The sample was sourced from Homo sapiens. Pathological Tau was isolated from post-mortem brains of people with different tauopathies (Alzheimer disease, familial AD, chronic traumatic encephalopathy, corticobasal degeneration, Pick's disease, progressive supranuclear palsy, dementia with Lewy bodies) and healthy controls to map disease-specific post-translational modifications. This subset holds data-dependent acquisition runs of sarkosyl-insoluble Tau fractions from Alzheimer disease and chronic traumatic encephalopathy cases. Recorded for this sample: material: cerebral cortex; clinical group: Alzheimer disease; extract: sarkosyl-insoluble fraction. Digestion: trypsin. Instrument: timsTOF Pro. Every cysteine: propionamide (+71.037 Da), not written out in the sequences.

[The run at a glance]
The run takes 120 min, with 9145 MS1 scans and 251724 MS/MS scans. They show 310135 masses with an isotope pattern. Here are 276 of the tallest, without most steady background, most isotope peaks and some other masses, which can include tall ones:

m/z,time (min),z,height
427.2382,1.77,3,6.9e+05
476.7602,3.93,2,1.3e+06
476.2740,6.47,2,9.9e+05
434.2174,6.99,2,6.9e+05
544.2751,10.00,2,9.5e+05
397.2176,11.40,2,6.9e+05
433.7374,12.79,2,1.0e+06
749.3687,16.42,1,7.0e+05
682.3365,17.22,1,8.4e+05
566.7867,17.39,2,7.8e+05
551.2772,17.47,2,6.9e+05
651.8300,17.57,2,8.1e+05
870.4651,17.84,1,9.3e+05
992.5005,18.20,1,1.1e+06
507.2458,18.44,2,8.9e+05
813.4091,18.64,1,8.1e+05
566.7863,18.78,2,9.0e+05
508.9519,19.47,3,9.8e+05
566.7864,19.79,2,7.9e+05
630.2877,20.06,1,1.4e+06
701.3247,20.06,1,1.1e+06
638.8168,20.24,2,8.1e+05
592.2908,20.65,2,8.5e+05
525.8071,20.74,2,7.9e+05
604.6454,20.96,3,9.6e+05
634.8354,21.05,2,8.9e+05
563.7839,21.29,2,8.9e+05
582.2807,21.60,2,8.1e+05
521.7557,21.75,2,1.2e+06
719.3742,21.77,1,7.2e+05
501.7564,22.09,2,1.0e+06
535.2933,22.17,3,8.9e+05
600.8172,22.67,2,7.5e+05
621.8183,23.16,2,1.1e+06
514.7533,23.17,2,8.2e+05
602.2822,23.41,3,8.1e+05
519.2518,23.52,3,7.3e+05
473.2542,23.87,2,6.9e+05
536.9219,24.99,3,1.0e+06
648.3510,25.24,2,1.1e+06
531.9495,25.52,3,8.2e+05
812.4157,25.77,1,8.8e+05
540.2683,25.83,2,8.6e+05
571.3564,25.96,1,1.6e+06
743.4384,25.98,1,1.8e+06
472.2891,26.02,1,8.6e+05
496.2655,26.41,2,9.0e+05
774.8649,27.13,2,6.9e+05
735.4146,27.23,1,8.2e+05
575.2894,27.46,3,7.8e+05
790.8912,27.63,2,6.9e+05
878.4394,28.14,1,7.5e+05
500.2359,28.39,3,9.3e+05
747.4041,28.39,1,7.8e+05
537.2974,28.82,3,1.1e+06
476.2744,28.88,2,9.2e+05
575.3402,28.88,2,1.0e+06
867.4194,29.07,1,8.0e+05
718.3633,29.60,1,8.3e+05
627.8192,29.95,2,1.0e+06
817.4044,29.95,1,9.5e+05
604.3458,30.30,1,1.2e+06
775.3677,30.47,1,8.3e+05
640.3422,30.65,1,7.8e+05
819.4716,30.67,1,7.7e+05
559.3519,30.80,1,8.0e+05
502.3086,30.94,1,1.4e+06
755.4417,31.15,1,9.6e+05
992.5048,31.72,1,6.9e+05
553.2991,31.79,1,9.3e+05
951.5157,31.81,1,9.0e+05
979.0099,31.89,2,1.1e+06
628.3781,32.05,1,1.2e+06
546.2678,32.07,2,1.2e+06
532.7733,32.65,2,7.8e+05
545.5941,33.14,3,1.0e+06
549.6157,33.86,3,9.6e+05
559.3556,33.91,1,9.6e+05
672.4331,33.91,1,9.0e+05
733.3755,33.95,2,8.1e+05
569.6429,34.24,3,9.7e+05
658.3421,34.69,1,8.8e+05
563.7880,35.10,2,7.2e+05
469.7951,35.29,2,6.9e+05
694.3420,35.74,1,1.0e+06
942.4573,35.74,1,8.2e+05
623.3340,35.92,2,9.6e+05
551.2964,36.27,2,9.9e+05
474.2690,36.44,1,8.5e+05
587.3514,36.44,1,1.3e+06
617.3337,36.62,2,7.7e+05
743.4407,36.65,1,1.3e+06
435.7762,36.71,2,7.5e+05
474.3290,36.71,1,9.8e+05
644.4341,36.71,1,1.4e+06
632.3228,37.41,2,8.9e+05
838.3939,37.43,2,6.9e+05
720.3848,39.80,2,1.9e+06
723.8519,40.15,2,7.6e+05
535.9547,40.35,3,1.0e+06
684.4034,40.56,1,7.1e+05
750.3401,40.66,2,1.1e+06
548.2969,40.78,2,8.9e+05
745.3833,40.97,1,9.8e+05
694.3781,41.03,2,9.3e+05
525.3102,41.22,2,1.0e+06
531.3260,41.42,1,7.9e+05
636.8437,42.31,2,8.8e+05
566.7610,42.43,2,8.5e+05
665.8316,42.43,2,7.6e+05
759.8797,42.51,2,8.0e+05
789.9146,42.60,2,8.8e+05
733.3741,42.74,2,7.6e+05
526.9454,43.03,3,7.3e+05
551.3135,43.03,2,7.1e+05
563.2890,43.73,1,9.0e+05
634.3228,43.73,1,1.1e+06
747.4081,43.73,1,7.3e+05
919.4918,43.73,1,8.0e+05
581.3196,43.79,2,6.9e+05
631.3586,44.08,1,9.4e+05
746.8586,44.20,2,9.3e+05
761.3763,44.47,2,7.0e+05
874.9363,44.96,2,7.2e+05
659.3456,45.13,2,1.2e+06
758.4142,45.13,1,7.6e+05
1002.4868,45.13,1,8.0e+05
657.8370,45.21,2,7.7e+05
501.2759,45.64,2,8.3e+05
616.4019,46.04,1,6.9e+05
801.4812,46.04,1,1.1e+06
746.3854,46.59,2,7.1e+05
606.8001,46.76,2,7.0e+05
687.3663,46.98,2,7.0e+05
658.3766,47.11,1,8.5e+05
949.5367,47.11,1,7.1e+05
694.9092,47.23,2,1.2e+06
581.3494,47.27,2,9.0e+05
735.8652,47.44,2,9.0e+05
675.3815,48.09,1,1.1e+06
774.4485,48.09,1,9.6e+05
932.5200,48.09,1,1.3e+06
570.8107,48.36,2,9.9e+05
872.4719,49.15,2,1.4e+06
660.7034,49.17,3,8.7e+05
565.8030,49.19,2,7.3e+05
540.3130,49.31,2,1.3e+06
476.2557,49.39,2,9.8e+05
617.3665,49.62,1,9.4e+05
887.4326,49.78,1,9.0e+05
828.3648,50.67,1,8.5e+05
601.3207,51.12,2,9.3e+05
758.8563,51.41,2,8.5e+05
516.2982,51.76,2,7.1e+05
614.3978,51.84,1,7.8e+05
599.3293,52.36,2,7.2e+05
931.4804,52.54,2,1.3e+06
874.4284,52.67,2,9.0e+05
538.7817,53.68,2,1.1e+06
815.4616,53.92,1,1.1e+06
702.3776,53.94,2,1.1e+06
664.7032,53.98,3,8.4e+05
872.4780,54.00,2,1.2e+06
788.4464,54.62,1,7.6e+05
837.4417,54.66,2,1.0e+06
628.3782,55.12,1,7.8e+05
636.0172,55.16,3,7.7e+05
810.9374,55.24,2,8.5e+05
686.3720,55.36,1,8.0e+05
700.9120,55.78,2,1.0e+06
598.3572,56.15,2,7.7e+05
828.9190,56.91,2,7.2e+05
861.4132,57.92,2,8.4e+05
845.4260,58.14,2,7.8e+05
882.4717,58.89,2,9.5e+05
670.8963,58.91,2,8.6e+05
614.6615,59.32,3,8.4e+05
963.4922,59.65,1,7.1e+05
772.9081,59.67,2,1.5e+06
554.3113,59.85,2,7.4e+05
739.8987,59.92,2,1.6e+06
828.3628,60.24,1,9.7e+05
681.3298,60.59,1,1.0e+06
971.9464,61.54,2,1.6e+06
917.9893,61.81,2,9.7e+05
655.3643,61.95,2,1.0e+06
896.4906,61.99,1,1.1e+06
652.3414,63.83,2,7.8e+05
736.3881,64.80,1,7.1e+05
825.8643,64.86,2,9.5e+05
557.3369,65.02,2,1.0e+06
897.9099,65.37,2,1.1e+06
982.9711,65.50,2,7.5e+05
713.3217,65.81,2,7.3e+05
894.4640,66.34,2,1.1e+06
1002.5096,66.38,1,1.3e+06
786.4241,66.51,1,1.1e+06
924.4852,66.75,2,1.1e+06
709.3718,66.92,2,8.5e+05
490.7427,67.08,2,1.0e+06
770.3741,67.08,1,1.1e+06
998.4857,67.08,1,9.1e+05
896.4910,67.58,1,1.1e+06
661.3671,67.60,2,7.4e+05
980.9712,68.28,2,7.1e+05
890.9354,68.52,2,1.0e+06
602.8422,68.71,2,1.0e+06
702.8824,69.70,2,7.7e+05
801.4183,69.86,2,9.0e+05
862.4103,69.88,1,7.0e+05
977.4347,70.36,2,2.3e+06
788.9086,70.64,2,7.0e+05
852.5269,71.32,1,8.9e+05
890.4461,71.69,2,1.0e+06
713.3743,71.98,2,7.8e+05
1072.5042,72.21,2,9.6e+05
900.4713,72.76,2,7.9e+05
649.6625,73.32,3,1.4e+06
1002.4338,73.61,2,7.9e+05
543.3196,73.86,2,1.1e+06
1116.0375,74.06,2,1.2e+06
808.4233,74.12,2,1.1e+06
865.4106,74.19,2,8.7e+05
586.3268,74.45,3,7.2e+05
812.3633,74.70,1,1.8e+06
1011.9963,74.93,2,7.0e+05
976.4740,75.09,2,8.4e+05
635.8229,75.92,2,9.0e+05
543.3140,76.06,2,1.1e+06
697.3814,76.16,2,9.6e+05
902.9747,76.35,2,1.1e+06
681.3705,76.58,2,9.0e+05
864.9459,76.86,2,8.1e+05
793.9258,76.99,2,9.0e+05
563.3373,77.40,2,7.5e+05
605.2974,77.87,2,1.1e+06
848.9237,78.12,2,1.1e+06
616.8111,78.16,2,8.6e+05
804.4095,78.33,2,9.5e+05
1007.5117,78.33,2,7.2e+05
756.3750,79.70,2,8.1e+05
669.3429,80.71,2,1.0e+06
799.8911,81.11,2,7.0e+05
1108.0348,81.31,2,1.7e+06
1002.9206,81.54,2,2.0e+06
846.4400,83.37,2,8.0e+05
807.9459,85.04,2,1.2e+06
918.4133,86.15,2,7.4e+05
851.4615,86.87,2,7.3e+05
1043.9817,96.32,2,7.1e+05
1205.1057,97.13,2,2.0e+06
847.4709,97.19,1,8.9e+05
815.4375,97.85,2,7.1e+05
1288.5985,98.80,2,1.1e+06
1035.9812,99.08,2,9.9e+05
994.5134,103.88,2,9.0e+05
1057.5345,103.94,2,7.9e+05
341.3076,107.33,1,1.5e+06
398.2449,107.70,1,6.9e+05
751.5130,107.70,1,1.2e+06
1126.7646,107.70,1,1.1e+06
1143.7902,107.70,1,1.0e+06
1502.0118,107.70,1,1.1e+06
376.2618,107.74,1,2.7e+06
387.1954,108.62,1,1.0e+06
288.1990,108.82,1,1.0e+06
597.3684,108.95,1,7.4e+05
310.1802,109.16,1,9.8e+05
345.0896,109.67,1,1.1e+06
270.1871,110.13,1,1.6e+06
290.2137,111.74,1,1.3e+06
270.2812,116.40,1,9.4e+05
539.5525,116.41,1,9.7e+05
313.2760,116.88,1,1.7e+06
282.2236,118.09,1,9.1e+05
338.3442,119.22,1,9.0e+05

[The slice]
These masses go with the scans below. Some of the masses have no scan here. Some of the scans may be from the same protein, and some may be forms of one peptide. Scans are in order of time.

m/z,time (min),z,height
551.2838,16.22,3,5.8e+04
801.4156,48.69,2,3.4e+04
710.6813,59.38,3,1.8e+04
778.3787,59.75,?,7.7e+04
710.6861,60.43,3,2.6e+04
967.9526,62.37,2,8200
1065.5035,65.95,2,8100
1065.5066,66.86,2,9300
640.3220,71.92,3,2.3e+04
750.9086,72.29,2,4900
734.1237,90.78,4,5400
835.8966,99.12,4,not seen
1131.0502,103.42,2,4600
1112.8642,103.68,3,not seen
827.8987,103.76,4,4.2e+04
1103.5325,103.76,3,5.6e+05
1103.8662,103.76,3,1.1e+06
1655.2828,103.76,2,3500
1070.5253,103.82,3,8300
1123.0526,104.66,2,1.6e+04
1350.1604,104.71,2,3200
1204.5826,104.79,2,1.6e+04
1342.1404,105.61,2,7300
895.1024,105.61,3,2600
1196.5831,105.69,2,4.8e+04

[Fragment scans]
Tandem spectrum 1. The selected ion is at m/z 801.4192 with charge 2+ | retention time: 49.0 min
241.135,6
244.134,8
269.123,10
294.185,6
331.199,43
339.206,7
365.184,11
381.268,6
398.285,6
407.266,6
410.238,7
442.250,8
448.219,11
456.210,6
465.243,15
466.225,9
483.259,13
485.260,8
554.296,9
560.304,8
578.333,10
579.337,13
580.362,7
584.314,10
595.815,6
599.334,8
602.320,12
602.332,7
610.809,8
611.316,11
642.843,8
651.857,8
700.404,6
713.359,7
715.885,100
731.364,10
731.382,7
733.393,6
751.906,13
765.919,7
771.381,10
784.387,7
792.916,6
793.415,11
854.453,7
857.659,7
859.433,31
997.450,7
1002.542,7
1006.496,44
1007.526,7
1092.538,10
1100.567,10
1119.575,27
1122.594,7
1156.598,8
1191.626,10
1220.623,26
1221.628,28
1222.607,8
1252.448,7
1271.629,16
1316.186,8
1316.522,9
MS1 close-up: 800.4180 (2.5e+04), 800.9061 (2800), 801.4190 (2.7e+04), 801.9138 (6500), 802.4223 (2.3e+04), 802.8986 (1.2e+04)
Candidate sequences:
1. GNPITIFQERDPSK: 99%
Marked peaks: 715.885 is y(12)^2 | 1006.496 is y(8) | 331.199 is y(3) | 859.433 is y(7) | 1221.628 is y(10)+i | 1119.575 is y(9) | 1220.623 is y(10) | 1271.629 is b(11) | 465.243 is b(5)-H2O | 483.259 is b(5) | 602.320 is y(5) | 793.415 is prec-NH3^2+i | 365.184 is b(4)-NH3 | 611.316 is y(10)^2+i | 584.314 is y(5)-H2O | 269.123 is b(3) | 578.333 is b(6)-H2O | 731.364 is y(6) | 466.225 is b(5)-NH3 | 560.304 is y(9)^2 | 1156.598 is b(10) | 610.809 is y(10)^2 | 713.359 is y(6)-H2O | 854.453 is b(8)-NH3 | 700.404 is internal-PITIFQ | 792.916 is prec-NH3^2

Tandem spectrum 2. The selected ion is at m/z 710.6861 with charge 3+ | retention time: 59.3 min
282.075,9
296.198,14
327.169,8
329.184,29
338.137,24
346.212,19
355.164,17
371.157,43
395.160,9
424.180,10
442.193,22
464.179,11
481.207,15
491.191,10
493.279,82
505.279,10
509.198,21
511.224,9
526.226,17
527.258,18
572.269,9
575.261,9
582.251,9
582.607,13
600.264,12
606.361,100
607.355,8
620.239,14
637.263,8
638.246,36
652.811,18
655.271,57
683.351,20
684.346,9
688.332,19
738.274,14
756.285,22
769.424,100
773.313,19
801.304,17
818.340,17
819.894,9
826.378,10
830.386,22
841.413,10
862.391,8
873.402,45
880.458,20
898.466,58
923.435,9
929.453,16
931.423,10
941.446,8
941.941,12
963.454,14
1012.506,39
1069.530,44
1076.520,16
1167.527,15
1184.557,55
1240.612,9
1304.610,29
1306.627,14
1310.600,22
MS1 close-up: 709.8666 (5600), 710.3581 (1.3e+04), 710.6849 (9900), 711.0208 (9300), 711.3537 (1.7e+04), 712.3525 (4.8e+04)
Candidate sequences:
1. IISAPSADAPMFVM(ox)GVNHEK: 90%
Marked peaks: 873.402 is y(16)^2 | 1304.610 is y(11) | 830.386 is y(7) | 683.351 is y(6) | 688.332 is y(12)^2 | 652.811 is y(11)^2 | 527.258 is y(4) | 929.453 is y(8) | 1076.520 is y(9) | 296.198 is b(3)-H2O | 1240.612 is y(11)-CH4SO

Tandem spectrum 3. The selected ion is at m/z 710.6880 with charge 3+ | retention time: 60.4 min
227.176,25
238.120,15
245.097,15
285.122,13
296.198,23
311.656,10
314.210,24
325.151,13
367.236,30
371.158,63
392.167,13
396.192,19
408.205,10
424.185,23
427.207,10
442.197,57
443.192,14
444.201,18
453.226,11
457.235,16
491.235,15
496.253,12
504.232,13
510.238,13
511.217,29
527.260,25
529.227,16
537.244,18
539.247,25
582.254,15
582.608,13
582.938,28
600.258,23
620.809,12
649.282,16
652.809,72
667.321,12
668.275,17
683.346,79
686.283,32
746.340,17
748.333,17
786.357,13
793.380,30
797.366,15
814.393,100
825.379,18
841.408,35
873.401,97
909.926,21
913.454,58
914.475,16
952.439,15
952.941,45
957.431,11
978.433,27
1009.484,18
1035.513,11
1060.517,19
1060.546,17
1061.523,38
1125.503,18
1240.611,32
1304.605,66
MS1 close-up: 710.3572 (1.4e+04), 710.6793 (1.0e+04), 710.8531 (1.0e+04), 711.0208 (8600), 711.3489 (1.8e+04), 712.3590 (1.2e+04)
Same precursor as scan 2. A modification may sit on another residue here, which would move the fragments between the two sites. The peaks in common include that scan's y(4), y(6), y(11), y(11)^2 and y(16)^2.
Candidate sequences:
1. IISAPSADAPM(ox)FVMGVNHEK: 60%
2. IISAPSADAP(ox)MFVMGVNHEK: 30%
These differ only in where the modification sits.
Marked peaks, assuming the first: 814.393 is y(7) | 873.401 is y(16)^2 | 683.346 is y(6) | 652.809 is y(11)^2 | 1304.605 is y(11) | 371.158 is internal-PSAD | 913.454 is y(8) | 442.197 is internal-PSADA | 841.408 is y(16)-CH4SO^2 | 1240.611 is y(11)-CH4SO | 367.236 is b(4)-H2O | 227.176 is b(2) | 527.260 is y(4) | 539.247 is internal-PSADAP | 314.210 is b(3) | 296.198 is b(3)-H2O | 396.192 is y(3)-NH3 | 1060.517 is y(9) | 457.235 is y(8)^2 | 491.235 is internal-PM(ox)FV | 245.097 is internal-PM(ox) | 797.366 is y(7)-NH3 | 952.439 is y(18)^2 | 510.238 is y(4)-NH3 | 620.809 is y(11)-CH4SO^2

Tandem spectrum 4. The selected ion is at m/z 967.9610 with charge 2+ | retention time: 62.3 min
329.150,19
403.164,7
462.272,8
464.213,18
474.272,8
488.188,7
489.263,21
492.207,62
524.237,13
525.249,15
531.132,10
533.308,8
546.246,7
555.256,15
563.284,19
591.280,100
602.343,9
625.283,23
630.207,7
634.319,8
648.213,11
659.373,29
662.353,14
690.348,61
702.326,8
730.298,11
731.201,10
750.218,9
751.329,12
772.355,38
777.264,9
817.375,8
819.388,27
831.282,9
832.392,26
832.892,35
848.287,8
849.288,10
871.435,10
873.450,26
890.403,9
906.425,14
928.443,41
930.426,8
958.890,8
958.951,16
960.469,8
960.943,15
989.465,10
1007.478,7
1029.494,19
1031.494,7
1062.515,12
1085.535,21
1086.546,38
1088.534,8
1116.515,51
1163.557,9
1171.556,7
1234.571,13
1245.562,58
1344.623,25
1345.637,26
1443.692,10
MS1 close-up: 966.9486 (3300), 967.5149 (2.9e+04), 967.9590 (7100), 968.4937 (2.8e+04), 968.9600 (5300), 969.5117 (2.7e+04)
Candidate sequences:
1. AGAEYVVESTGVFTTM(ox)EK: 99%
Marked peaks: 591.280 is b(6) | 492.207 is b(5) | 690.348 is b(7) | 1245.562 is y(11) | 1116.515 is y(10) | 928.443 is y(8) | 772.355 is y(6) | 819.388 is b(8) | 1345.637 is y(12)+i | 1344.623 is y(12) | 625.283 is y(5) | 563.284 is a(6) | 329.150 is b(4) | 1029.494 is y(9) | 464.213 is a(5) | 958.951 is prec-H2O^2 | 662.353 is a(7) | 906.425 is b(9) | 524.237 is y(4) | 871.435 is y(7) | 989.465 is b(10)-H2O | 1443.692 is y(13) | 1163.557 is b(12) | 1007.478 is b(10)

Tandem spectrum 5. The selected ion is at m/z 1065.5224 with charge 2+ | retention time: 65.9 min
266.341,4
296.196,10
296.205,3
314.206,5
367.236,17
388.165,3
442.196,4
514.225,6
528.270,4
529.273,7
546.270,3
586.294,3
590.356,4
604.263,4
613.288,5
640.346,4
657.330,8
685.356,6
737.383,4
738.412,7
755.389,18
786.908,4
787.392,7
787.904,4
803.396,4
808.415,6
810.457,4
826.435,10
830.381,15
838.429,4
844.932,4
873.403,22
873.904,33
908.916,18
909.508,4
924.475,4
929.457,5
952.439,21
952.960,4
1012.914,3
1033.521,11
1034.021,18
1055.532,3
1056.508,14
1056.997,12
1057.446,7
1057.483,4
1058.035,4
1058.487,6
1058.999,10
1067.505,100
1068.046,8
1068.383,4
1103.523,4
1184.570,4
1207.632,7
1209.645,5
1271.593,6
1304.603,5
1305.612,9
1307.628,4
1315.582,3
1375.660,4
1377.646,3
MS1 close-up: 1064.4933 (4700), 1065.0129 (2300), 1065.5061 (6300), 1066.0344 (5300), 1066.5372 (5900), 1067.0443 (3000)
Same neutral mass as scan 2, at another charge, but 7 min later. Recurring here: that scan's y(7), y(8), y(11) and y(16)^2.
Candidate sequences:
1. IISAPSADAPMFVM(ox)GVNHEK: 85%
Marked peaks: 873.904 is y(16)^2+i | 873.403 is y(16)^2 | 952.439 is y(18)^2 | 908.916 is y(17)^2 | 755.389 is b(8) | 1034.021 is prec-CH4SO^2+i | 367.236 is b(4)-H2O | 830.381 is y(7) | 1056.508 is prec-H2O^2 | 1056.997 is prec-NH3^2 | 1033.521 is prec-CH4SO^2 | 296.196 is b(3)-H2O | 826.435 is b(9) | 808.415 is b(9)-H2O | 314.206 is b(3) | 929.457 is y(8) | 1304.603 is y(11) | 442.196 is internal-PSADA | 1375.660 is y(12) | 737.383 is b(8)-H2O

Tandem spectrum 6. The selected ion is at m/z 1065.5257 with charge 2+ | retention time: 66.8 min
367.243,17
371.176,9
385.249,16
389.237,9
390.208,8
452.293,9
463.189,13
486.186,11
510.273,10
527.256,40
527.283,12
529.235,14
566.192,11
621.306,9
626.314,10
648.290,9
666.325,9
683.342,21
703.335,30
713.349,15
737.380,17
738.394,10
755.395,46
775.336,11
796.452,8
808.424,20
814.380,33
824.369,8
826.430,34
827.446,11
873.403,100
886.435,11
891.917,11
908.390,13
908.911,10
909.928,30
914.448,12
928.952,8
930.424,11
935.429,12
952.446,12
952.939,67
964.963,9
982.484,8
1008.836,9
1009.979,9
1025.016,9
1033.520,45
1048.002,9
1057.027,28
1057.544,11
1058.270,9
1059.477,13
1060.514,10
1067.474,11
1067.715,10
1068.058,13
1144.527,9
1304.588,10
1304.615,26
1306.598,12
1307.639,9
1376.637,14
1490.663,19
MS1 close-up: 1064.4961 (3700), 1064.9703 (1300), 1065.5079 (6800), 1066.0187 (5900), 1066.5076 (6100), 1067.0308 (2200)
Same neutral mass as scan 2, at another charge, but 8 min later. A modification may sit on another residue here, which would move the fragments between the two sites. The peaks in common include scan 2's y(4), y(6), y(11) and y(16)^2.
Candidate sequences:
1. IISAPSADAPM(ox)FVMGVNHEK: 80%
2. IISAPSADAP(ox)MFVMGVNHEK: 15%
These differ only in where the modification sits.
Marked peaks, assuming the first: 873.403 is y(16)^2 | 755.395 is b(8) | 1033.520 is prec-CH4SO^2 | 527.256 is y(4) | 826.430 is b(9) | 814.380 is y(7) | 1057.027 is prec-NH3^2 | 1304.615 is y(11) | 683.342 is y(6) | 808.424 is b(9)-H2O | 1490.663 is y(13) | 737.380 is b(8)-H2O | 385.249 is b(4) | 952.446 is y(18)^2 | 1060.514 is y(9) | 626.314 is y(5) | 908.911 is y(17)^2 | 666.325 is y(6)-NH3

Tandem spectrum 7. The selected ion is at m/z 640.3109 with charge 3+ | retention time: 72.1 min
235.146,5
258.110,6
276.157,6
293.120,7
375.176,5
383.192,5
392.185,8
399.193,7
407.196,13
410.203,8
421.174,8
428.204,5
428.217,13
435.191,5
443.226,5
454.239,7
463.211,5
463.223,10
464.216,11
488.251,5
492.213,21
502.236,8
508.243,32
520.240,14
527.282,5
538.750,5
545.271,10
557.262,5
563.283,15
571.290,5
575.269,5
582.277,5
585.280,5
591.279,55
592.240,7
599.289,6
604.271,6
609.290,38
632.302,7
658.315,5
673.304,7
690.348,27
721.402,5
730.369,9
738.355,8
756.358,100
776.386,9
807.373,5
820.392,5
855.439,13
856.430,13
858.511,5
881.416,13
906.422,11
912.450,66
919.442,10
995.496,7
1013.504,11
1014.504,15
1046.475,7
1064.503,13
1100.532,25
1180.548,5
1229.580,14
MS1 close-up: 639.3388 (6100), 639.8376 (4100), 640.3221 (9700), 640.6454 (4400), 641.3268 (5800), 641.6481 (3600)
Against scan 4, the neutral mass is about 16.00 Da lighter. Recurring here: that scan's b(5), b(6), b(7) and b(9). Moved by the same mass: that scan's y(4) to 508.243, y(5) to 609.290, y(6) to 756.358, y(7) to 855.439, y(8) to 912.450.
Candidate sequences:
1. AGAEYVVESTGVFTTMEK: 99%
Marked peaks: 756.358 is y(6) | 912.450 is y(8) | 591.279 is b(6) | 609.290 is y(5) | 508.243 is y(4) | 690.348 is b(7) | 1100.532 is y(10) | 492.213 is b(5) | 563.283 is a(6) | 1229.580 is y(11) | 855.439 is y(7) | 407.196 is y(3) | 428.217 is y(7)^2 | 1064.503 is b(11) | 464.216 is a(5) | 1013.504 is y(9) | 906.422 is b(9) | 463.223 is internal-AEYV | 392.185 is internal-EYV | 421.174 is internal-GAEY | 738.355 is y(6)-H2O | 1046.475 is b(11)-H2O | 995.496 is y(9)-H2O | 258.110 is internal-GAE | 276.157 is y(2)

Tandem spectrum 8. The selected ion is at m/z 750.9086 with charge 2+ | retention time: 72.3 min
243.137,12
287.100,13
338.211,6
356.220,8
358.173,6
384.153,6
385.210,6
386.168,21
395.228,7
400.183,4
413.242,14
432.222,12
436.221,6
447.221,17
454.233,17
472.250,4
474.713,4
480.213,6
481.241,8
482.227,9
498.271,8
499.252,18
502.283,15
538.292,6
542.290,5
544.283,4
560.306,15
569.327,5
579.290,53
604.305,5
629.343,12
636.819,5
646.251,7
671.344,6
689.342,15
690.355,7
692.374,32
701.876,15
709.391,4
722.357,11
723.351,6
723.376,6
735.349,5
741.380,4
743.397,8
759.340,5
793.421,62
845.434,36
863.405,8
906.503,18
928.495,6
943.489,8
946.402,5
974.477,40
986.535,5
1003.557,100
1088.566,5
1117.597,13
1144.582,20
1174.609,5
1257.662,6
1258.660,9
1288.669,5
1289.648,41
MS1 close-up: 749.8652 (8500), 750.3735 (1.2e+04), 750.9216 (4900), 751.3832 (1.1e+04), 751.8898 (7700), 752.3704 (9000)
Candidate sequences:
1. VINGNPITIFQER: 99%
Marked peaks: 1003.557 is y(8) | 793.421 is y(6) | 579.290 is y(4) | 692.374 is y(5) | 906.503 is y(7) | 502.283 is y(8)^2 | 1117.597 is y(9) | 432.222 is y(3) | 498.271 is b(5) | 481.241 is b(5)-NH3 | 1288.669 is y(11) | 1174.609 is y(10) | 986.535 is y(8)-NH3

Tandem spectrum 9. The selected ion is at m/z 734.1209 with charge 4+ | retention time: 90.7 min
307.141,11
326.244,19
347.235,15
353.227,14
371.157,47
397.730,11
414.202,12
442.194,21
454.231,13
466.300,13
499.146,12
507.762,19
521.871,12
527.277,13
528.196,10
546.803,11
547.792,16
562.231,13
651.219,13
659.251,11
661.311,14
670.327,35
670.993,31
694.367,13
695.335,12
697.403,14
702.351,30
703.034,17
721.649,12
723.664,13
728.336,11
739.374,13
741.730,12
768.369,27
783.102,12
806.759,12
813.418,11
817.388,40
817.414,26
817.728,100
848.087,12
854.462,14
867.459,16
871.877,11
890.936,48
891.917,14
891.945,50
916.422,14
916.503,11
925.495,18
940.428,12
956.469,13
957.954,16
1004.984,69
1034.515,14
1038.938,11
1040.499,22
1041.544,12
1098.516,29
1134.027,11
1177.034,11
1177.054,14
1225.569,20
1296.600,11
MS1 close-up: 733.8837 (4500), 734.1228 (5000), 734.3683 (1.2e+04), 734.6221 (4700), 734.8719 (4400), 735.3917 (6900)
Candidate sequences:
1. VIISAPSADAPMFVMGVNHEKYDNSLK: 90%
Marked peaks: 817.728 is y(22)^3+i | 1004.984 is y(17)^2 | 890.936 is y(15)^2 | 371.157 is internal-PSAD | 817.388 is y(22)^3 | 670.327 is y(17)^3 | 702.351 is y(12)^2 | 817.414 is y(14)^2 | 1040.499 is y(18)^2 | 442.194 is internal-PSADA | 1225.569 is y(22)^2 | 326.244 is b(3) | 925.495 is b(10) | 867.459 is y(7) | 347.235 is y(3) | 854.462 is b(9) | 1177.054 is y(21)^2 | 739.374 is y(6) | 466.300 is b(5)-H2O | 956.469 is y(16)^2

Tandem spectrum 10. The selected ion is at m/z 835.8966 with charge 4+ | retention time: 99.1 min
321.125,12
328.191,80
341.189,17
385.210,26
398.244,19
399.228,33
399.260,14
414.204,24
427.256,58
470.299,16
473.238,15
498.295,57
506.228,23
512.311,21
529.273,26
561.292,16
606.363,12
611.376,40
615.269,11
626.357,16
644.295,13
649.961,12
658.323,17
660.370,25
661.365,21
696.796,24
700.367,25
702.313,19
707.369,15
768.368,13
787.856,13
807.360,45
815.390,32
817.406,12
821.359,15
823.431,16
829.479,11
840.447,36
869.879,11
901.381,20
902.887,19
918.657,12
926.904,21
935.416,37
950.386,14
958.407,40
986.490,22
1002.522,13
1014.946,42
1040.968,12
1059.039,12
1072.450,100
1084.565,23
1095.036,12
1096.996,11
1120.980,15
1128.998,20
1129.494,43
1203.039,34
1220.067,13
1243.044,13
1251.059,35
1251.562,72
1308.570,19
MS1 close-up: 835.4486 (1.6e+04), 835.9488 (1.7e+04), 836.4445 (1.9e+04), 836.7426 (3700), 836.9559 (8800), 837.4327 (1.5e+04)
Candidate sequences:
1. VDIVAINDPFIDLNYM(ox)VYM(ox)FQYDSTHGK: 99%
Marked peaks: 1072.450 is y(17)^2 | 328.191 is b(3) | 1251.562 is y(20)^2+i | 427.256 is b(4) | 498.295 is b(5) | 807.360 is y(7) | 1129.494 is y(18)^2+i | 1014.946 is y(16)^2 | 958.407 is y(15)^2 | 611.376 is b(6) | 935.416 is y(8) | 840.447 is b(8) | 1251.059 is y(20)^2 | 529.273 is y(5) | 700.367 is internal-PFIDLN | 696.796 is y(11)^2 | 1084.565 is b(10) | 1128.998 is y(18)^2 | 901.381 is y(14)^2 | 1308.570 is y(21)^2 | 341.189 is y(3) | 823.431 is b(8)-NH3 | 470.299 is a(5) | 473.238 is internal-DPFI | 399.260 is a(4) | 644.295 is y(6) | 1096.996 is y(18)-CH4SO^2 | 615.269 is y(10)^2

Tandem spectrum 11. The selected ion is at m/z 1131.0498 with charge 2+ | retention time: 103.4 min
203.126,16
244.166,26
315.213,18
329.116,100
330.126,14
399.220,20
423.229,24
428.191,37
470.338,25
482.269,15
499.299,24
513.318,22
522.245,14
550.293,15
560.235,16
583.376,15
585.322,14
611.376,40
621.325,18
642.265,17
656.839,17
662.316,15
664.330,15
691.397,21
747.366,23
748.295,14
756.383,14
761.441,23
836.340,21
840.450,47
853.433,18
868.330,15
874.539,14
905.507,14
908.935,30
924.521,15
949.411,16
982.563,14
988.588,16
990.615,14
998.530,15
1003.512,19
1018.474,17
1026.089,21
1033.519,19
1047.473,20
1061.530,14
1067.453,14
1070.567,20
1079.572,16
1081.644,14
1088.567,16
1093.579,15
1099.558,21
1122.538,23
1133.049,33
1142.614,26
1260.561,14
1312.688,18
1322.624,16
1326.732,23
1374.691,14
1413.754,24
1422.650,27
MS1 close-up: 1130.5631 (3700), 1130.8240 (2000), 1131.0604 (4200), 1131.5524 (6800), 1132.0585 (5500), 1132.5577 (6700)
Candidate sequences:
1. VDIVAINDPFIDLNYMVYM(ox): 75%
Marked peaks: 329.116 is y(2) | 840.450 is b(8) | 611.376 is b(6) | 428.191 is y(3) | 1122.538 is prec-NH3^2 | 836.340 is y(6) | 1312.688 is b(12) | 949.411 is y(7)

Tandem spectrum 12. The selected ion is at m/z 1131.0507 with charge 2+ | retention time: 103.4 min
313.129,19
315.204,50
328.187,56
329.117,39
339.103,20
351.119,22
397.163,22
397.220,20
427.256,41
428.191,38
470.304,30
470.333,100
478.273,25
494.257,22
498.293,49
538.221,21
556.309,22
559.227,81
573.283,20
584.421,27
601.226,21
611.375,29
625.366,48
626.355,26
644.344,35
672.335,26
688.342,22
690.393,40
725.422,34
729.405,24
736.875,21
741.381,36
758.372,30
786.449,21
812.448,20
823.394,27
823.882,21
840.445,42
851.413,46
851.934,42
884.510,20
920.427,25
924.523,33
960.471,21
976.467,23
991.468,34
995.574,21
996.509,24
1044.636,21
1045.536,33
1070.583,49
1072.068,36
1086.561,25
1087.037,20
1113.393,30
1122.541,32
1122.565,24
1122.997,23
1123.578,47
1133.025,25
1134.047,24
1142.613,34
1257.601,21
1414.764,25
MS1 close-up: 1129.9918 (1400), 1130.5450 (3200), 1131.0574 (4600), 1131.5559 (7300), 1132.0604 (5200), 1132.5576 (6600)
Compared with scan 10, this peptide measures about 1079.47 Da lighter. Shared peaks include scan 10's b(3), b(4), b(5), b(6) and b(8).
Candidate sequences:
1. VDIVAINDPFIDLNYMVYM(ox): 85%
2. VDIVAINDPFIDLNYM(ox)VYM: 15%
These differ only in where the modification sits.
Marked peaks, assuming the first: 559.227 is y(4) | 328.187 is b(3) | 498.293 is b(5) | 840.445 is b(8) | 427.256 is b(4) | 329.117 is y(2) | 428.191 is y(3) | 725.422 is b(7) | 1122.541 is prec-NH3^2 | 611.375 is b(6) | 812.448 is a(8)

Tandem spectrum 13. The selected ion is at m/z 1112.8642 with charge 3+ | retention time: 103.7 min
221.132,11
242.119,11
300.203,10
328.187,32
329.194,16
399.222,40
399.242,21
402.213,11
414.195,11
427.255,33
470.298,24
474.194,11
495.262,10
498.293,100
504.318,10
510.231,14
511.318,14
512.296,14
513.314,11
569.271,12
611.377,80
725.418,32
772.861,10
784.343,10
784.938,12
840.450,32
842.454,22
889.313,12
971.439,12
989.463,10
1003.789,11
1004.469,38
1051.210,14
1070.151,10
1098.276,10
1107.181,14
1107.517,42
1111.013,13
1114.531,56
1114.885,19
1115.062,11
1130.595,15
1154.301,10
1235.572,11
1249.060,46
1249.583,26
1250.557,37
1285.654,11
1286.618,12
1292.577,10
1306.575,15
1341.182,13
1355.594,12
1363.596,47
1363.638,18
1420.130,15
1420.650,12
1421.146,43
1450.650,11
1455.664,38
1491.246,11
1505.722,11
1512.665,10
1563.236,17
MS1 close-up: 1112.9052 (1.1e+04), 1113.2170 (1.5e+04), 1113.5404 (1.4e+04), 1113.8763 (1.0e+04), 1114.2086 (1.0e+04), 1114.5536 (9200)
Candidate sequences:
1. VDIVAINDPFIDLNYMVYMFQYDS(fo)THGK: 20%
2. VDIVAINDPFIDLNYMVYMFQYDST(fo)HGK: 10%
These differ only in where the modification sits.
Marked peaks, assuming the first: 498.293 is b(5) | 611.377 is b(6) | 1363.596 is y(22)^2 | 1249.060 is y(20)^2 | 1107.517 is prec-NH3^3+i | 399.222 is internal-DIVA | 1455.664 is y(24)^2 | 427.255 is b(4) | 328.187 is b(3) | 725.418 is b(7) | 840.450 is b(8) | 470.298 is a(5) | 1306.575 is y(21)^2 | 1420.130 is y(23)^2 | 1107.181 is prec-NH3^3 | 414.195 is internal-AIND | 474.194 is internal-NDPF

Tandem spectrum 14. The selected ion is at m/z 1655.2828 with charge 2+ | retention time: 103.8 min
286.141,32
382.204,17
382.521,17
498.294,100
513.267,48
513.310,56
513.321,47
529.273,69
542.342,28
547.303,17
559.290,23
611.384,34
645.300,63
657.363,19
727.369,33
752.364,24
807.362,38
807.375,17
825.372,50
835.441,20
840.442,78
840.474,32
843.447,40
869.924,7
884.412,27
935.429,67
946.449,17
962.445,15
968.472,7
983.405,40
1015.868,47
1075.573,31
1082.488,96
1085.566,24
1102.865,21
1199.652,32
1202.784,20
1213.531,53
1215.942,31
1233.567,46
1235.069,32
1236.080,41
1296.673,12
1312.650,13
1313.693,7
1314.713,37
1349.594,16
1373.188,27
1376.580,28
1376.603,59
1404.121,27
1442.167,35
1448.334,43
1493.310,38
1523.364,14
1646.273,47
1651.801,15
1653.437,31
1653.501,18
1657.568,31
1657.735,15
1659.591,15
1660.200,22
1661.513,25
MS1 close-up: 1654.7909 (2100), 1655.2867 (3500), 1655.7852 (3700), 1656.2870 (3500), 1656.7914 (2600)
Candidate sequences:
1. VDIVAINDPFIDLNYMVYMFQYDSTHGK via the M+1 peak: 55%
2. VDIVAIN(deam)DPFIDLNYMVYMFQYDSTHGK: 15%
3. VDIVAINDPFIDLN(deam)YMVYMFQYDSTHGK: 10%
Marked peaks, assuming the first: 498.294 is b(5) | 1082.488 is y(9) | 840.442 is b(8) | 529.273 is y(5) | 935.429 is y(8) | 1376.603 is y(11) | 1213.531 is y(10) | 1646.273 is prec-NH3^2 | 807.362 is y(7) | 611.384 is b(6) | 1235.069 is y(20)^2 | 1349.594 is y(22)^2

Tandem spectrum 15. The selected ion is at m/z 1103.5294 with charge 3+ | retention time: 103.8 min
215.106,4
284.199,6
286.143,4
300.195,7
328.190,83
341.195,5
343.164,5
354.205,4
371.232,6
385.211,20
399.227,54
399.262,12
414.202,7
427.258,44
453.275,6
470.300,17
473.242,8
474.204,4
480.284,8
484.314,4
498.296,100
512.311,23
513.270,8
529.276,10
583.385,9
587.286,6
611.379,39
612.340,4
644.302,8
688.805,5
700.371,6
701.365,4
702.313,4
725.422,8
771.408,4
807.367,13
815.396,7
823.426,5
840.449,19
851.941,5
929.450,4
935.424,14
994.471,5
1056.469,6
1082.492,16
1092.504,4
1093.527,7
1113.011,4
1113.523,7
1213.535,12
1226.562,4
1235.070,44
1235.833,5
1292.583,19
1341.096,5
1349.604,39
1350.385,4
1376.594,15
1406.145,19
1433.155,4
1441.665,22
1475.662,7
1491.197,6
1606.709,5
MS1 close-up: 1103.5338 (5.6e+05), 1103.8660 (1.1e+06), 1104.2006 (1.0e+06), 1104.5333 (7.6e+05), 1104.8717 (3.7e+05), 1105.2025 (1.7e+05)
Relative to scan 10, the neutral mass is about 31.99 Da lighter. Recurring here: scan 10's b(5), b(6), b(8), y(3), y(5), y(6), y(7) and y(8). Shifted by that mass, divided by the ion's charge: scan 10's y(17)^2 to 1056.469, y(18)^2 to 1113.011, y(20)^2 to 1235.070, y(21)^2 to 1292.583.
Candidate sequences:
1. VDIVAINDPFIDLNYMVYMFQYDSTHGK: 99%
Marked peaks: 498.296 is b(5) | 328.190 is b(3) | 399.227 is internal-DIVA | 427.258 is b(4) | 1235.070 is y(20)^2 | 611.379 is b(6) | 1349.604 is y(22)^2 | 1441.665 is y(24)^2 | 1406.145 is y(23)^2 | 840.449 is b(8) | 1292.583 is y(21)^2 | 470.300 is a(5) | 1082.492 is y(9) | 1376.594 is y(11) | 935.424 is y(8) | 807.367 is y(7) | 1213.535 is y(10) | 399.262 is a(4) | 529.276 is y(5) | 583.385 is a(6) | 644.302 is y(6) | 725.422 is b(7) | 473.242 is internal-DPFI | 480.284 is b(5)-H2O | 414.202 is internal-AIND | 1475.662 is y(12) | 300.195 is a(3) | 1056.469 is y(17)^2 | 284.199 is internal-IVA | 700.371 is internal-PFIDLN | 1491.197 is y(25)^2 | 688.805 is y(11)^2 | 994.471 is y(25)^3 | 341.195 is y(3) | 1341.096 is y(22)-NH3^2 | 343.164 is internal-IND | 1606.709 is y(13) | 823.426 is b(8)-NH3 | 1226.562 is y(20)-NH3^2 | 215.106 is b(2) | 1433.155 is y(24)-NH3^2 | 474.204 is internal-NDPF | 1113.011 is y(18)^2

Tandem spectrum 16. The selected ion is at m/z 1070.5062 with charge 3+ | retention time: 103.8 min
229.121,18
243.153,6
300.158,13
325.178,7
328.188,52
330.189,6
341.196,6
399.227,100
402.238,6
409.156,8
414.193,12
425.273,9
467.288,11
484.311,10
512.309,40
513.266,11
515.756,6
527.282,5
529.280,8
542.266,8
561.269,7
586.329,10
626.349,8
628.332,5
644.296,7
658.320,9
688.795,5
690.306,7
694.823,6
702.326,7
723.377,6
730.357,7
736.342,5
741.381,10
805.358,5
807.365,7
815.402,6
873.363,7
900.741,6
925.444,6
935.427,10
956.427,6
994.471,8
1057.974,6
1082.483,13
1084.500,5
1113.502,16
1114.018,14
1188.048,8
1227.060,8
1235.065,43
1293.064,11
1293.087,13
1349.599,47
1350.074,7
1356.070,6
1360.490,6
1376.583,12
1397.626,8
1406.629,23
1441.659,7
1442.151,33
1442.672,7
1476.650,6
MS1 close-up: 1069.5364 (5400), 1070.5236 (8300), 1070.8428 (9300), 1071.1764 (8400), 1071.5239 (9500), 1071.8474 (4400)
Against scan 15, this peptide measures about 99.07 Da lighter. The peaks in common include scan 15's y(8), y(9), y(11), y(11)^2, y(20)^2, y(22)^2, y(24)^2 and y(25)^3. Moved by the same mass: that scan's b(3) to 229.121 (b(2) here), b(4) to 328.188 (b(3) here), b(5) to 399.227 (b(4) here), b(6) to 512.309 (b(5) here), b(7) to 626.349 (b(6) here).
Candidate sequences:
1. DIVAINDPFIDLNYMVYMFQYDSTHGK: 99%
Marked peaks: 399.227 is b(4) | 328.188 is b(3) | 1349.599 is y(22)^2 | 1235.065 is y(20)^2 | 512.309 is b(5) | 229.121 is b(2) | 1082.483 is y(9) | 1376.583 is y(11) | 935.427 is y(8) | 484.311 is a(5) | 741.381 is b(7) | 626.349 is b(6) | 409.156 is internal-NYM | 1397.626 is y(23)-NH3^2 | 994.471 is y(25)^3 | 529.280 is y(5) | 644.296 is y(6) | 1441.659 is y(24)^2 | 807.365 is y(7) | 341.196 is y(3) | 723.377 is b(7)-H2O | 688.795 is y(11)^2

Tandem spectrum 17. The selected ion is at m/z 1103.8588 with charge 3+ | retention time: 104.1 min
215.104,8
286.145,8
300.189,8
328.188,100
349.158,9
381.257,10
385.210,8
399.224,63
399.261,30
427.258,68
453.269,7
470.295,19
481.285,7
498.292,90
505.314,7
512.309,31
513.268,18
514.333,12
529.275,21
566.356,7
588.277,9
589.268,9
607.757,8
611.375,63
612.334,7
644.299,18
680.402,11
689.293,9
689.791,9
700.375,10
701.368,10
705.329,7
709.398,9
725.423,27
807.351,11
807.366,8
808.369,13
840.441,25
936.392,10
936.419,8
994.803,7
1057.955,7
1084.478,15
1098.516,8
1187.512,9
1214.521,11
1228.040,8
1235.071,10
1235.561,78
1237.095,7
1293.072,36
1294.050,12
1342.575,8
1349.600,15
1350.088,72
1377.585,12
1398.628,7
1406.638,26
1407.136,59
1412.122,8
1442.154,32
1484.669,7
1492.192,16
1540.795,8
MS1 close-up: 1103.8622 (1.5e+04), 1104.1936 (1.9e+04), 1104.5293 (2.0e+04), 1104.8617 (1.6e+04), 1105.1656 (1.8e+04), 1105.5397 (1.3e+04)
Against scan 15, the neutral mass is about 0.99 Da heavier. Shared peaks include that scan's b(4), b(5), b(6), b(7), b(8), y(5), y(6) and y(7). Shifted by that mass, divided by the ion's charge: scan 15's y(8) to 936.419, y(10) to 1214.521, y(11) to 1377.585, y(11)^2 to 689.293, y(20)^2 to 1235.561.
Candidate sequences:
1. VDIVAINDPFIDLNYMVYMFQ(deam)YDSTHGK: 90%
Marked peaks: 328.188 is b(3) | 498.292 is b(5) | 1235.561 is y(20)^2 | 1350.088 is y(22)^2 | 427.258 is b(4) | 611.375 is b(6) | 399.224 is internal-DIVA | 1407.136 is y(23)^2+i | 1293.072 is y(21)^2 | 1442.154 is y(24)^2 | 399.261 is a(4) | 725.423 is b(7) | 1406.638 is y(23)^2 | 840.441 is b(8) | 529.275 is y(5) | 470.295 is a(5) | 644.299 is y(6) | 1377.585 is y(11) | 1214.521 is y(10) | 689.791 is y(11)^2+i | 689.293 is y(11)^2 | 607.757 is y(10)^2 | 936.419 is y(8) | 807.366 is y(7) | 215.104 is b(2) | 300.189 is a(3) | 994.803 is y(25)^3

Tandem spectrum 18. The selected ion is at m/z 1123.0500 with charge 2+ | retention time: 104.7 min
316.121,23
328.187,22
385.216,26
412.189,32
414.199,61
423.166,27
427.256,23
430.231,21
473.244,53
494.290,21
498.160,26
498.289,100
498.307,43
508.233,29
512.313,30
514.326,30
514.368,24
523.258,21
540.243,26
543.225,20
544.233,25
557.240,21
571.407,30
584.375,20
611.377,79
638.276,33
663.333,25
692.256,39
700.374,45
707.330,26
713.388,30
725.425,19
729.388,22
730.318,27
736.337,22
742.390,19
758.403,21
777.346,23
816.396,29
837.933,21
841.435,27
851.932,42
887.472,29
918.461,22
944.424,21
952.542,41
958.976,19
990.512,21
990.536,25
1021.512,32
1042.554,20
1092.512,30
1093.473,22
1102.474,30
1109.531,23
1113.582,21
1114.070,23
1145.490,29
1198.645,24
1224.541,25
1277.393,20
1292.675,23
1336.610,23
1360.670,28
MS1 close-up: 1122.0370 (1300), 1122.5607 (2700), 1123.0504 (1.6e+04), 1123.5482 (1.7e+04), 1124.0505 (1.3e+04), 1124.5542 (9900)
Relative to scan 12, this peptide measures about 16.00 Da lighter. The peaks in common include that scan's b(3), b(4), b(5), b(6) and b(7). Shifted by that mass: scan 12's y(3) to 412.189, y(4) to 543.225.
Candidate sequences:
1. VDIVAINDPFIDLNYMVYM: 80%
Marked peaks: 498.289 is b(5) | 611.377 is b(6) | 412.189 is y(3) | 427.256 is b(4) | 328.187 is b(3) | 543.225 is y(4) | 725.425 is b(7)

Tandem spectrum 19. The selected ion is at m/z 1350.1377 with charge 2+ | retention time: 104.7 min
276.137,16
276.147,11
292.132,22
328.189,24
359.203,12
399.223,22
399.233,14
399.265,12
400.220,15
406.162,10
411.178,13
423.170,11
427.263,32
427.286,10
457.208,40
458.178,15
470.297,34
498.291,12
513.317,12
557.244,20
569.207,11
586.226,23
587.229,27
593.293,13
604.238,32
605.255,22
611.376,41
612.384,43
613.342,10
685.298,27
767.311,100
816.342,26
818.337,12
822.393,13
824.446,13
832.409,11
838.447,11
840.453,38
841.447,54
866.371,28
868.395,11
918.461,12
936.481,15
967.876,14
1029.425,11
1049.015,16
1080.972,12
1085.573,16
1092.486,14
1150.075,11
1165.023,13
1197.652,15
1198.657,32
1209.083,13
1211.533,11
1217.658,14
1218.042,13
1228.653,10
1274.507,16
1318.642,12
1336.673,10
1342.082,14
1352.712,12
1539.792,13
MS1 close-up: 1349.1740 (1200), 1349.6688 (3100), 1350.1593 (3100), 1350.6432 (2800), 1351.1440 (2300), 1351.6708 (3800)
Relative to scan 12, the neutral mass is about 438.17 Da heavier. Recurring here: that scan's b(3), b(4), b(5), b(6) and b(8). Moved by the same mass: scan 12's y(3) to 866.371 (y(6) here).
Candidate sequences:
1. VDIVAINDPFIDLNYMVYM(ox)FQY: 99%
Marked peaks: 767.311 is y(5) | 611.376 is b(6) | 457.208 is y(3) | 840.453 is b(8) | 470.297 is a(5) | 427.263 is b(4) | 604.238 is y(4) | 866.371 is y(6) | 328.189 is b(3) | 399.223 is internal-DIVA | 292.132 is y(2)-H2O | 557.244 is internal-YMVY | 1274.507 is y(9) | 1197.652 is b(11) | 1539.792 is b(14) | 498.291 is b(5) | 423.170 is internal-M(ox)FQ

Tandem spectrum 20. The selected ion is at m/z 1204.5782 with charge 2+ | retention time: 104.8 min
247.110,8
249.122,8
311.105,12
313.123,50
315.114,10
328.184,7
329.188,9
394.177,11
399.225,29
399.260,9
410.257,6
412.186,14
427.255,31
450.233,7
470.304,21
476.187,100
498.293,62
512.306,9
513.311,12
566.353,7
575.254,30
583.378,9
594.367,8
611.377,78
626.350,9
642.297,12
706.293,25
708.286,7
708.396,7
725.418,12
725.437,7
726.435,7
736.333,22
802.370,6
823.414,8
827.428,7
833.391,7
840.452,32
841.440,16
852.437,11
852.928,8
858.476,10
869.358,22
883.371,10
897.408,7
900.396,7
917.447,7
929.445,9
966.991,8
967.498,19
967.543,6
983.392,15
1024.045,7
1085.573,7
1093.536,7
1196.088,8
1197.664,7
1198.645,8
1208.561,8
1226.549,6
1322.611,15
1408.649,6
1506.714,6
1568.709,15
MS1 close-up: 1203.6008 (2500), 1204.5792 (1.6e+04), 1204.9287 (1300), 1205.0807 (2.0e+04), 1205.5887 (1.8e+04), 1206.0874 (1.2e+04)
Compared with scan 12, this peptide measures about 147.05 Da heavier. Shared peaks include scan 12's b(3), b(4), b(5), b(6), b(7) and b(8). Shifted by that mass: that scan's y(3) to 575.254 (y(4) here), y(4) to 706.293 (y(5) here).
Candidate sequences:
1. VDIVAINDPFIDLNYMVYM(ox)F: 99%
Marked peaks: 476.187 is y(3) | 611.377 is b(6) | 498.293 is b(5) | 313.123 is y(2) | 840.452 is b(8) | 427.255 is b(4) | 575.254 is y(4) | 399.225 is internal-DIVA | 706.293 is y(5) | 869.358 is y(6) | 1568.709 is y(12) | 983.392 is y(7) | 412.186 is y(3)-CH4SO | 311.105 is internal-YM(ox) | 642.297 is y(5)-CH4SO | 725.418 is b(7) | 394.177 is internal-YMV | 583.378 is a(6) | 399.260 is a(4) | 823.414 is b(8)-NH3 | 249.122 is y(2)-CH4SO | 708.396 is b(7)-NH3 | 1197.664 is b(11) | 328.184 is b(3)

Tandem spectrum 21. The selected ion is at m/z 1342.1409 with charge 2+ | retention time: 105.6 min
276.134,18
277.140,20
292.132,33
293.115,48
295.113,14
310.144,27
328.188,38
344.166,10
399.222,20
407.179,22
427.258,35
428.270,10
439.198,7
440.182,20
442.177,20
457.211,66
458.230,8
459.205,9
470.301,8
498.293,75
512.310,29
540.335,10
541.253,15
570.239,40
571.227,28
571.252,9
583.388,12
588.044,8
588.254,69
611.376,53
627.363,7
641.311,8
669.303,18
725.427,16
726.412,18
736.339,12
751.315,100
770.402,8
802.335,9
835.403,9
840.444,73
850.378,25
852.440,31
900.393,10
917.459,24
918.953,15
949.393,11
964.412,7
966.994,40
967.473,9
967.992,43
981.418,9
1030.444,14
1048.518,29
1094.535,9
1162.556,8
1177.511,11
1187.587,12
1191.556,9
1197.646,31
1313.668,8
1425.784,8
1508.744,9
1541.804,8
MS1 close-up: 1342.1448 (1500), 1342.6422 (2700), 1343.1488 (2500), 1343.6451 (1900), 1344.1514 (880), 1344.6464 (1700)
Against scan 19, the neutral mass is about 15.99 Da lighter. The peaks in common include that scan's b(3), b(4), b(5), b(6), b(8), b(11) and y(3). Shifted by that mass: that scan's y(4) to 588.254, y(5) to 751.315, y(6) to 850.378.
Candidate sequences:
1. VDIVAINDPFIDLNYMVYMFQY: 99%
Marked peaks: 751.315 is y(5) | 498.293 is b(5) | 840.444 is b(8) | 588.254 is y(4) | 457.211 is y(3) | 611.376 is b(6) | 293.115 is y(2)-NH3 | 570.239 is y(4)-H2O | 328.188 is b(3) | 427.258 is b(4) | 292.132 is y(2)-H2O | 1197.646 is b(11) | 571.227 is y(4)-NH3 | 310.144 is y(2) | 850.378 is y(6) | 407.179 is internal-MFQ | 440.182 is y(3)-NH3 | 399.222 is internal-DIVA | 276.134 is internal-FQ | 725.427 is b(7) | 541.253 is internal-VYMF | 295.113 is internal-YM | 981.418 is y(7) | 470.301 is a(5) | 1425.784 is b(13) | 439.198 is y(3)-H2O | 964.412 is y(7)-NH3

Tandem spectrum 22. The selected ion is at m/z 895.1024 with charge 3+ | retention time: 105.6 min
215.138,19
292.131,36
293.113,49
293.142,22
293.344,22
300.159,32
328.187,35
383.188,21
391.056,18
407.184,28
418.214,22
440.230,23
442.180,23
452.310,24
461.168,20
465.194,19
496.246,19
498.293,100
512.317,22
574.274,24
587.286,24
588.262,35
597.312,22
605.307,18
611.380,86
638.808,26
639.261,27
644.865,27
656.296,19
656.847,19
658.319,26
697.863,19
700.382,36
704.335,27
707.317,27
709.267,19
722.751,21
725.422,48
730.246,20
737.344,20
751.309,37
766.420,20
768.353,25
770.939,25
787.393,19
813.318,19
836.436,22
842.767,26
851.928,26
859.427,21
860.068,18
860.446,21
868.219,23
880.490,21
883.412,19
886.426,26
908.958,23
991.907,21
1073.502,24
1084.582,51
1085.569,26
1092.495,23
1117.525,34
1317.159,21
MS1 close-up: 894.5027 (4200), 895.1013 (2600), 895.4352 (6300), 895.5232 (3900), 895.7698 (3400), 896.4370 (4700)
The same neutral mass as scan 21, at another charge and at about the same time. Recurring here: that scan's b(3), b(5), b(6), b(7) and y(5).
Candidate sequences:
1. VDIVAINDPFIDLNYMVYMFQY: 90%
Marked peaks: 498.293 is b(5) | 611.380 is b(6) | 1084.582 is b(10) | 293.113 is y(2)-NH3 | 725.422 is b(7) | 751.309 is y(5) | 292.131 is y(2)-H2O | 328.187 is b(3) | 442.180 is internal-YMF

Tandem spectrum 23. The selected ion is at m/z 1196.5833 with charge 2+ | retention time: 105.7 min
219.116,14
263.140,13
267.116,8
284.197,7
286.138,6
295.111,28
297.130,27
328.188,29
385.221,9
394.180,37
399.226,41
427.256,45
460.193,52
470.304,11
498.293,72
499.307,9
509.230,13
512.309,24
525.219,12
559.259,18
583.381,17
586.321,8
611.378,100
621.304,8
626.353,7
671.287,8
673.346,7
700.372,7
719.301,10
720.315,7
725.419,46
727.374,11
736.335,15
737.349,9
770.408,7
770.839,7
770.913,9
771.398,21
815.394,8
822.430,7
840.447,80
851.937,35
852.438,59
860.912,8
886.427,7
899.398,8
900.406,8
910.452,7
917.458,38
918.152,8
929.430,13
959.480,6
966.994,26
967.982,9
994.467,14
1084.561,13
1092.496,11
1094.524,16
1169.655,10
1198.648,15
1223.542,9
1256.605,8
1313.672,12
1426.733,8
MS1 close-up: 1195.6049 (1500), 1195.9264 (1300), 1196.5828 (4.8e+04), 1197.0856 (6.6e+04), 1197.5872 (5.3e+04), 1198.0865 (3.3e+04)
Compared with scan 20, this peptide measures about 15.99 Da lighter. Recurring here: scan 20's b(3), b(4), b(5), b(6), b(7) and b(8). Shifted by that mass: that scan's y(2) to 297.130, y(3) to 460.193, y(4) to 559.259.
Candidate sequences:
1. VDIVAINDPFIDLNYMVYMF: 99%
Marked peaks: 611.378 is b(6) | 840.447 is b(8) | 498.293 is b(5) | 460.193 is y(3) | 725.419 is b(7) | 427.256 is b(4) | 399.226 is internal-DIVA | 394.180 is internal-YMV | 328.188 is b(3) | 297.130 is y(2) | 559.259 is y(4) | 583.381 is a(6) | 1084.561 is b(10) | 525.219 is internal-MVYM | 586.321 is internal-PFIDL | 284.197 is internal-IVA | 700.372 is internal-PFIDLN | 822.430 is b(8)-H2O

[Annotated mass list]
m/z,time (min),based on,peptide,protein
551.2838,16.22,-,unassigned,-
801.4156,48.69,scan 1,GNPITIFQERDPSK,GAPDH
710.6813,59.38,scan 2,IISAPSADAPMFVM(ox)GVNHEK,GAPDH
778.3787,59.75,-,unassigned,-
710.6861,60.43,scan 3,IISAPSADAPM(ox)FVMGVNHEK (site uncertain),GAPDH
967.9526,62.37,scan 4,AGAEYVVESTGVFTTM(ox)EK,GAPDH
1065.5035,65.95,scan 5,IISAPSADAPMFVM(ox)GVNHEK,GAPDH
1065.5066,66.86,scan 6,IISAPSADAPM(ox)FVMGVNHEK (site uncertain),GAPDH
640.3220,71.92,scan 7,AGAEYVVESTGVFTTMEK,GAPDH
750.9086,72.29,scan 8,VINGNPITIFQER,GAPDH
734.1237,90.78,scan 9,VIISAPSADAPMFVMGVNHEKYDNSLK,GAPDH
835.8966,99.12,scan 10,VDIVAINDPFIDLNYM(ox)VYM(ox)FQYDSTHGK,GAPDH
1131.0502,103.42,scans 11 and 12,VDIVAINDPFIDLNYMVYM(ox) (site uncertain),GAPDH
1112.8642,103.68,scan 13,VDIVAINDPFIDLNYMVYMFQYDS(fo)THGK (only a guess),"GAPDH, if the peptide is right"
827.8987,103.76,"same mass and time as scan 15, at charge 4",VDIVAINDPFIDLNYMVYMFQYDSTHGK,GAPDH
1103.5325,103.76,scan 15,VDIVAINDPFIDLNYMVYMFQYDSTHGK,GAPDH
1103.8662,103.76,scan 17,VDIVAINDPFIDLNYMVYMFQ(deam)YDSTHGK,GAPDH
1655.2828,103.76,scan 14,VDIVAINDPFIDLNYMVYMFQYDSTHGK via the M+1 peak (modification uncertain),GAPDH
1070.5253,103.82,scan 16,DIVAINDPFIDLNYMVYMFQYDSTHGK,GAPDH
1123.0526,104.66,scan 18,VDIVAINDPFIDLNYMVYM (uncertain),"GAPDH, if the peptide is right"
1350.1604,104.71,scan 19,VDIVAINDPFIDLNYMVYM(ox)FQY,GAPDH
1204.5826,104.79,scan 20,VDIVAINDPFIDLNYMVYM(ox)F,GAPDH
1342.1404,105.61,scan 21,VDIVAINDPFIDLNYMVYMFQY,GAPDH
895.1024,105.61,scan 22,VDIVAINDPFIDLNYMVYMFQY,GAPDH
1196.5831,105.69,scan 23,VDIVAINDPFIDLNYMVYMF,GAPDH

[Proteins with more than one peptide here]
- Scans 1, 2, 3, 4, 5, 6, 7, 8, 9, 10, 12, 14, 15, 16, 17, 19, 20, 21, 22 and 23: 10 peptides of Glyceraldehyde-3-phosphate dehydrogenase (GAPDH, P04406). These scans cover residues 28-55, 68-84, 90-107 and 119-145 of its 335 residues. Scans 11, 13 and 18 may belong here too.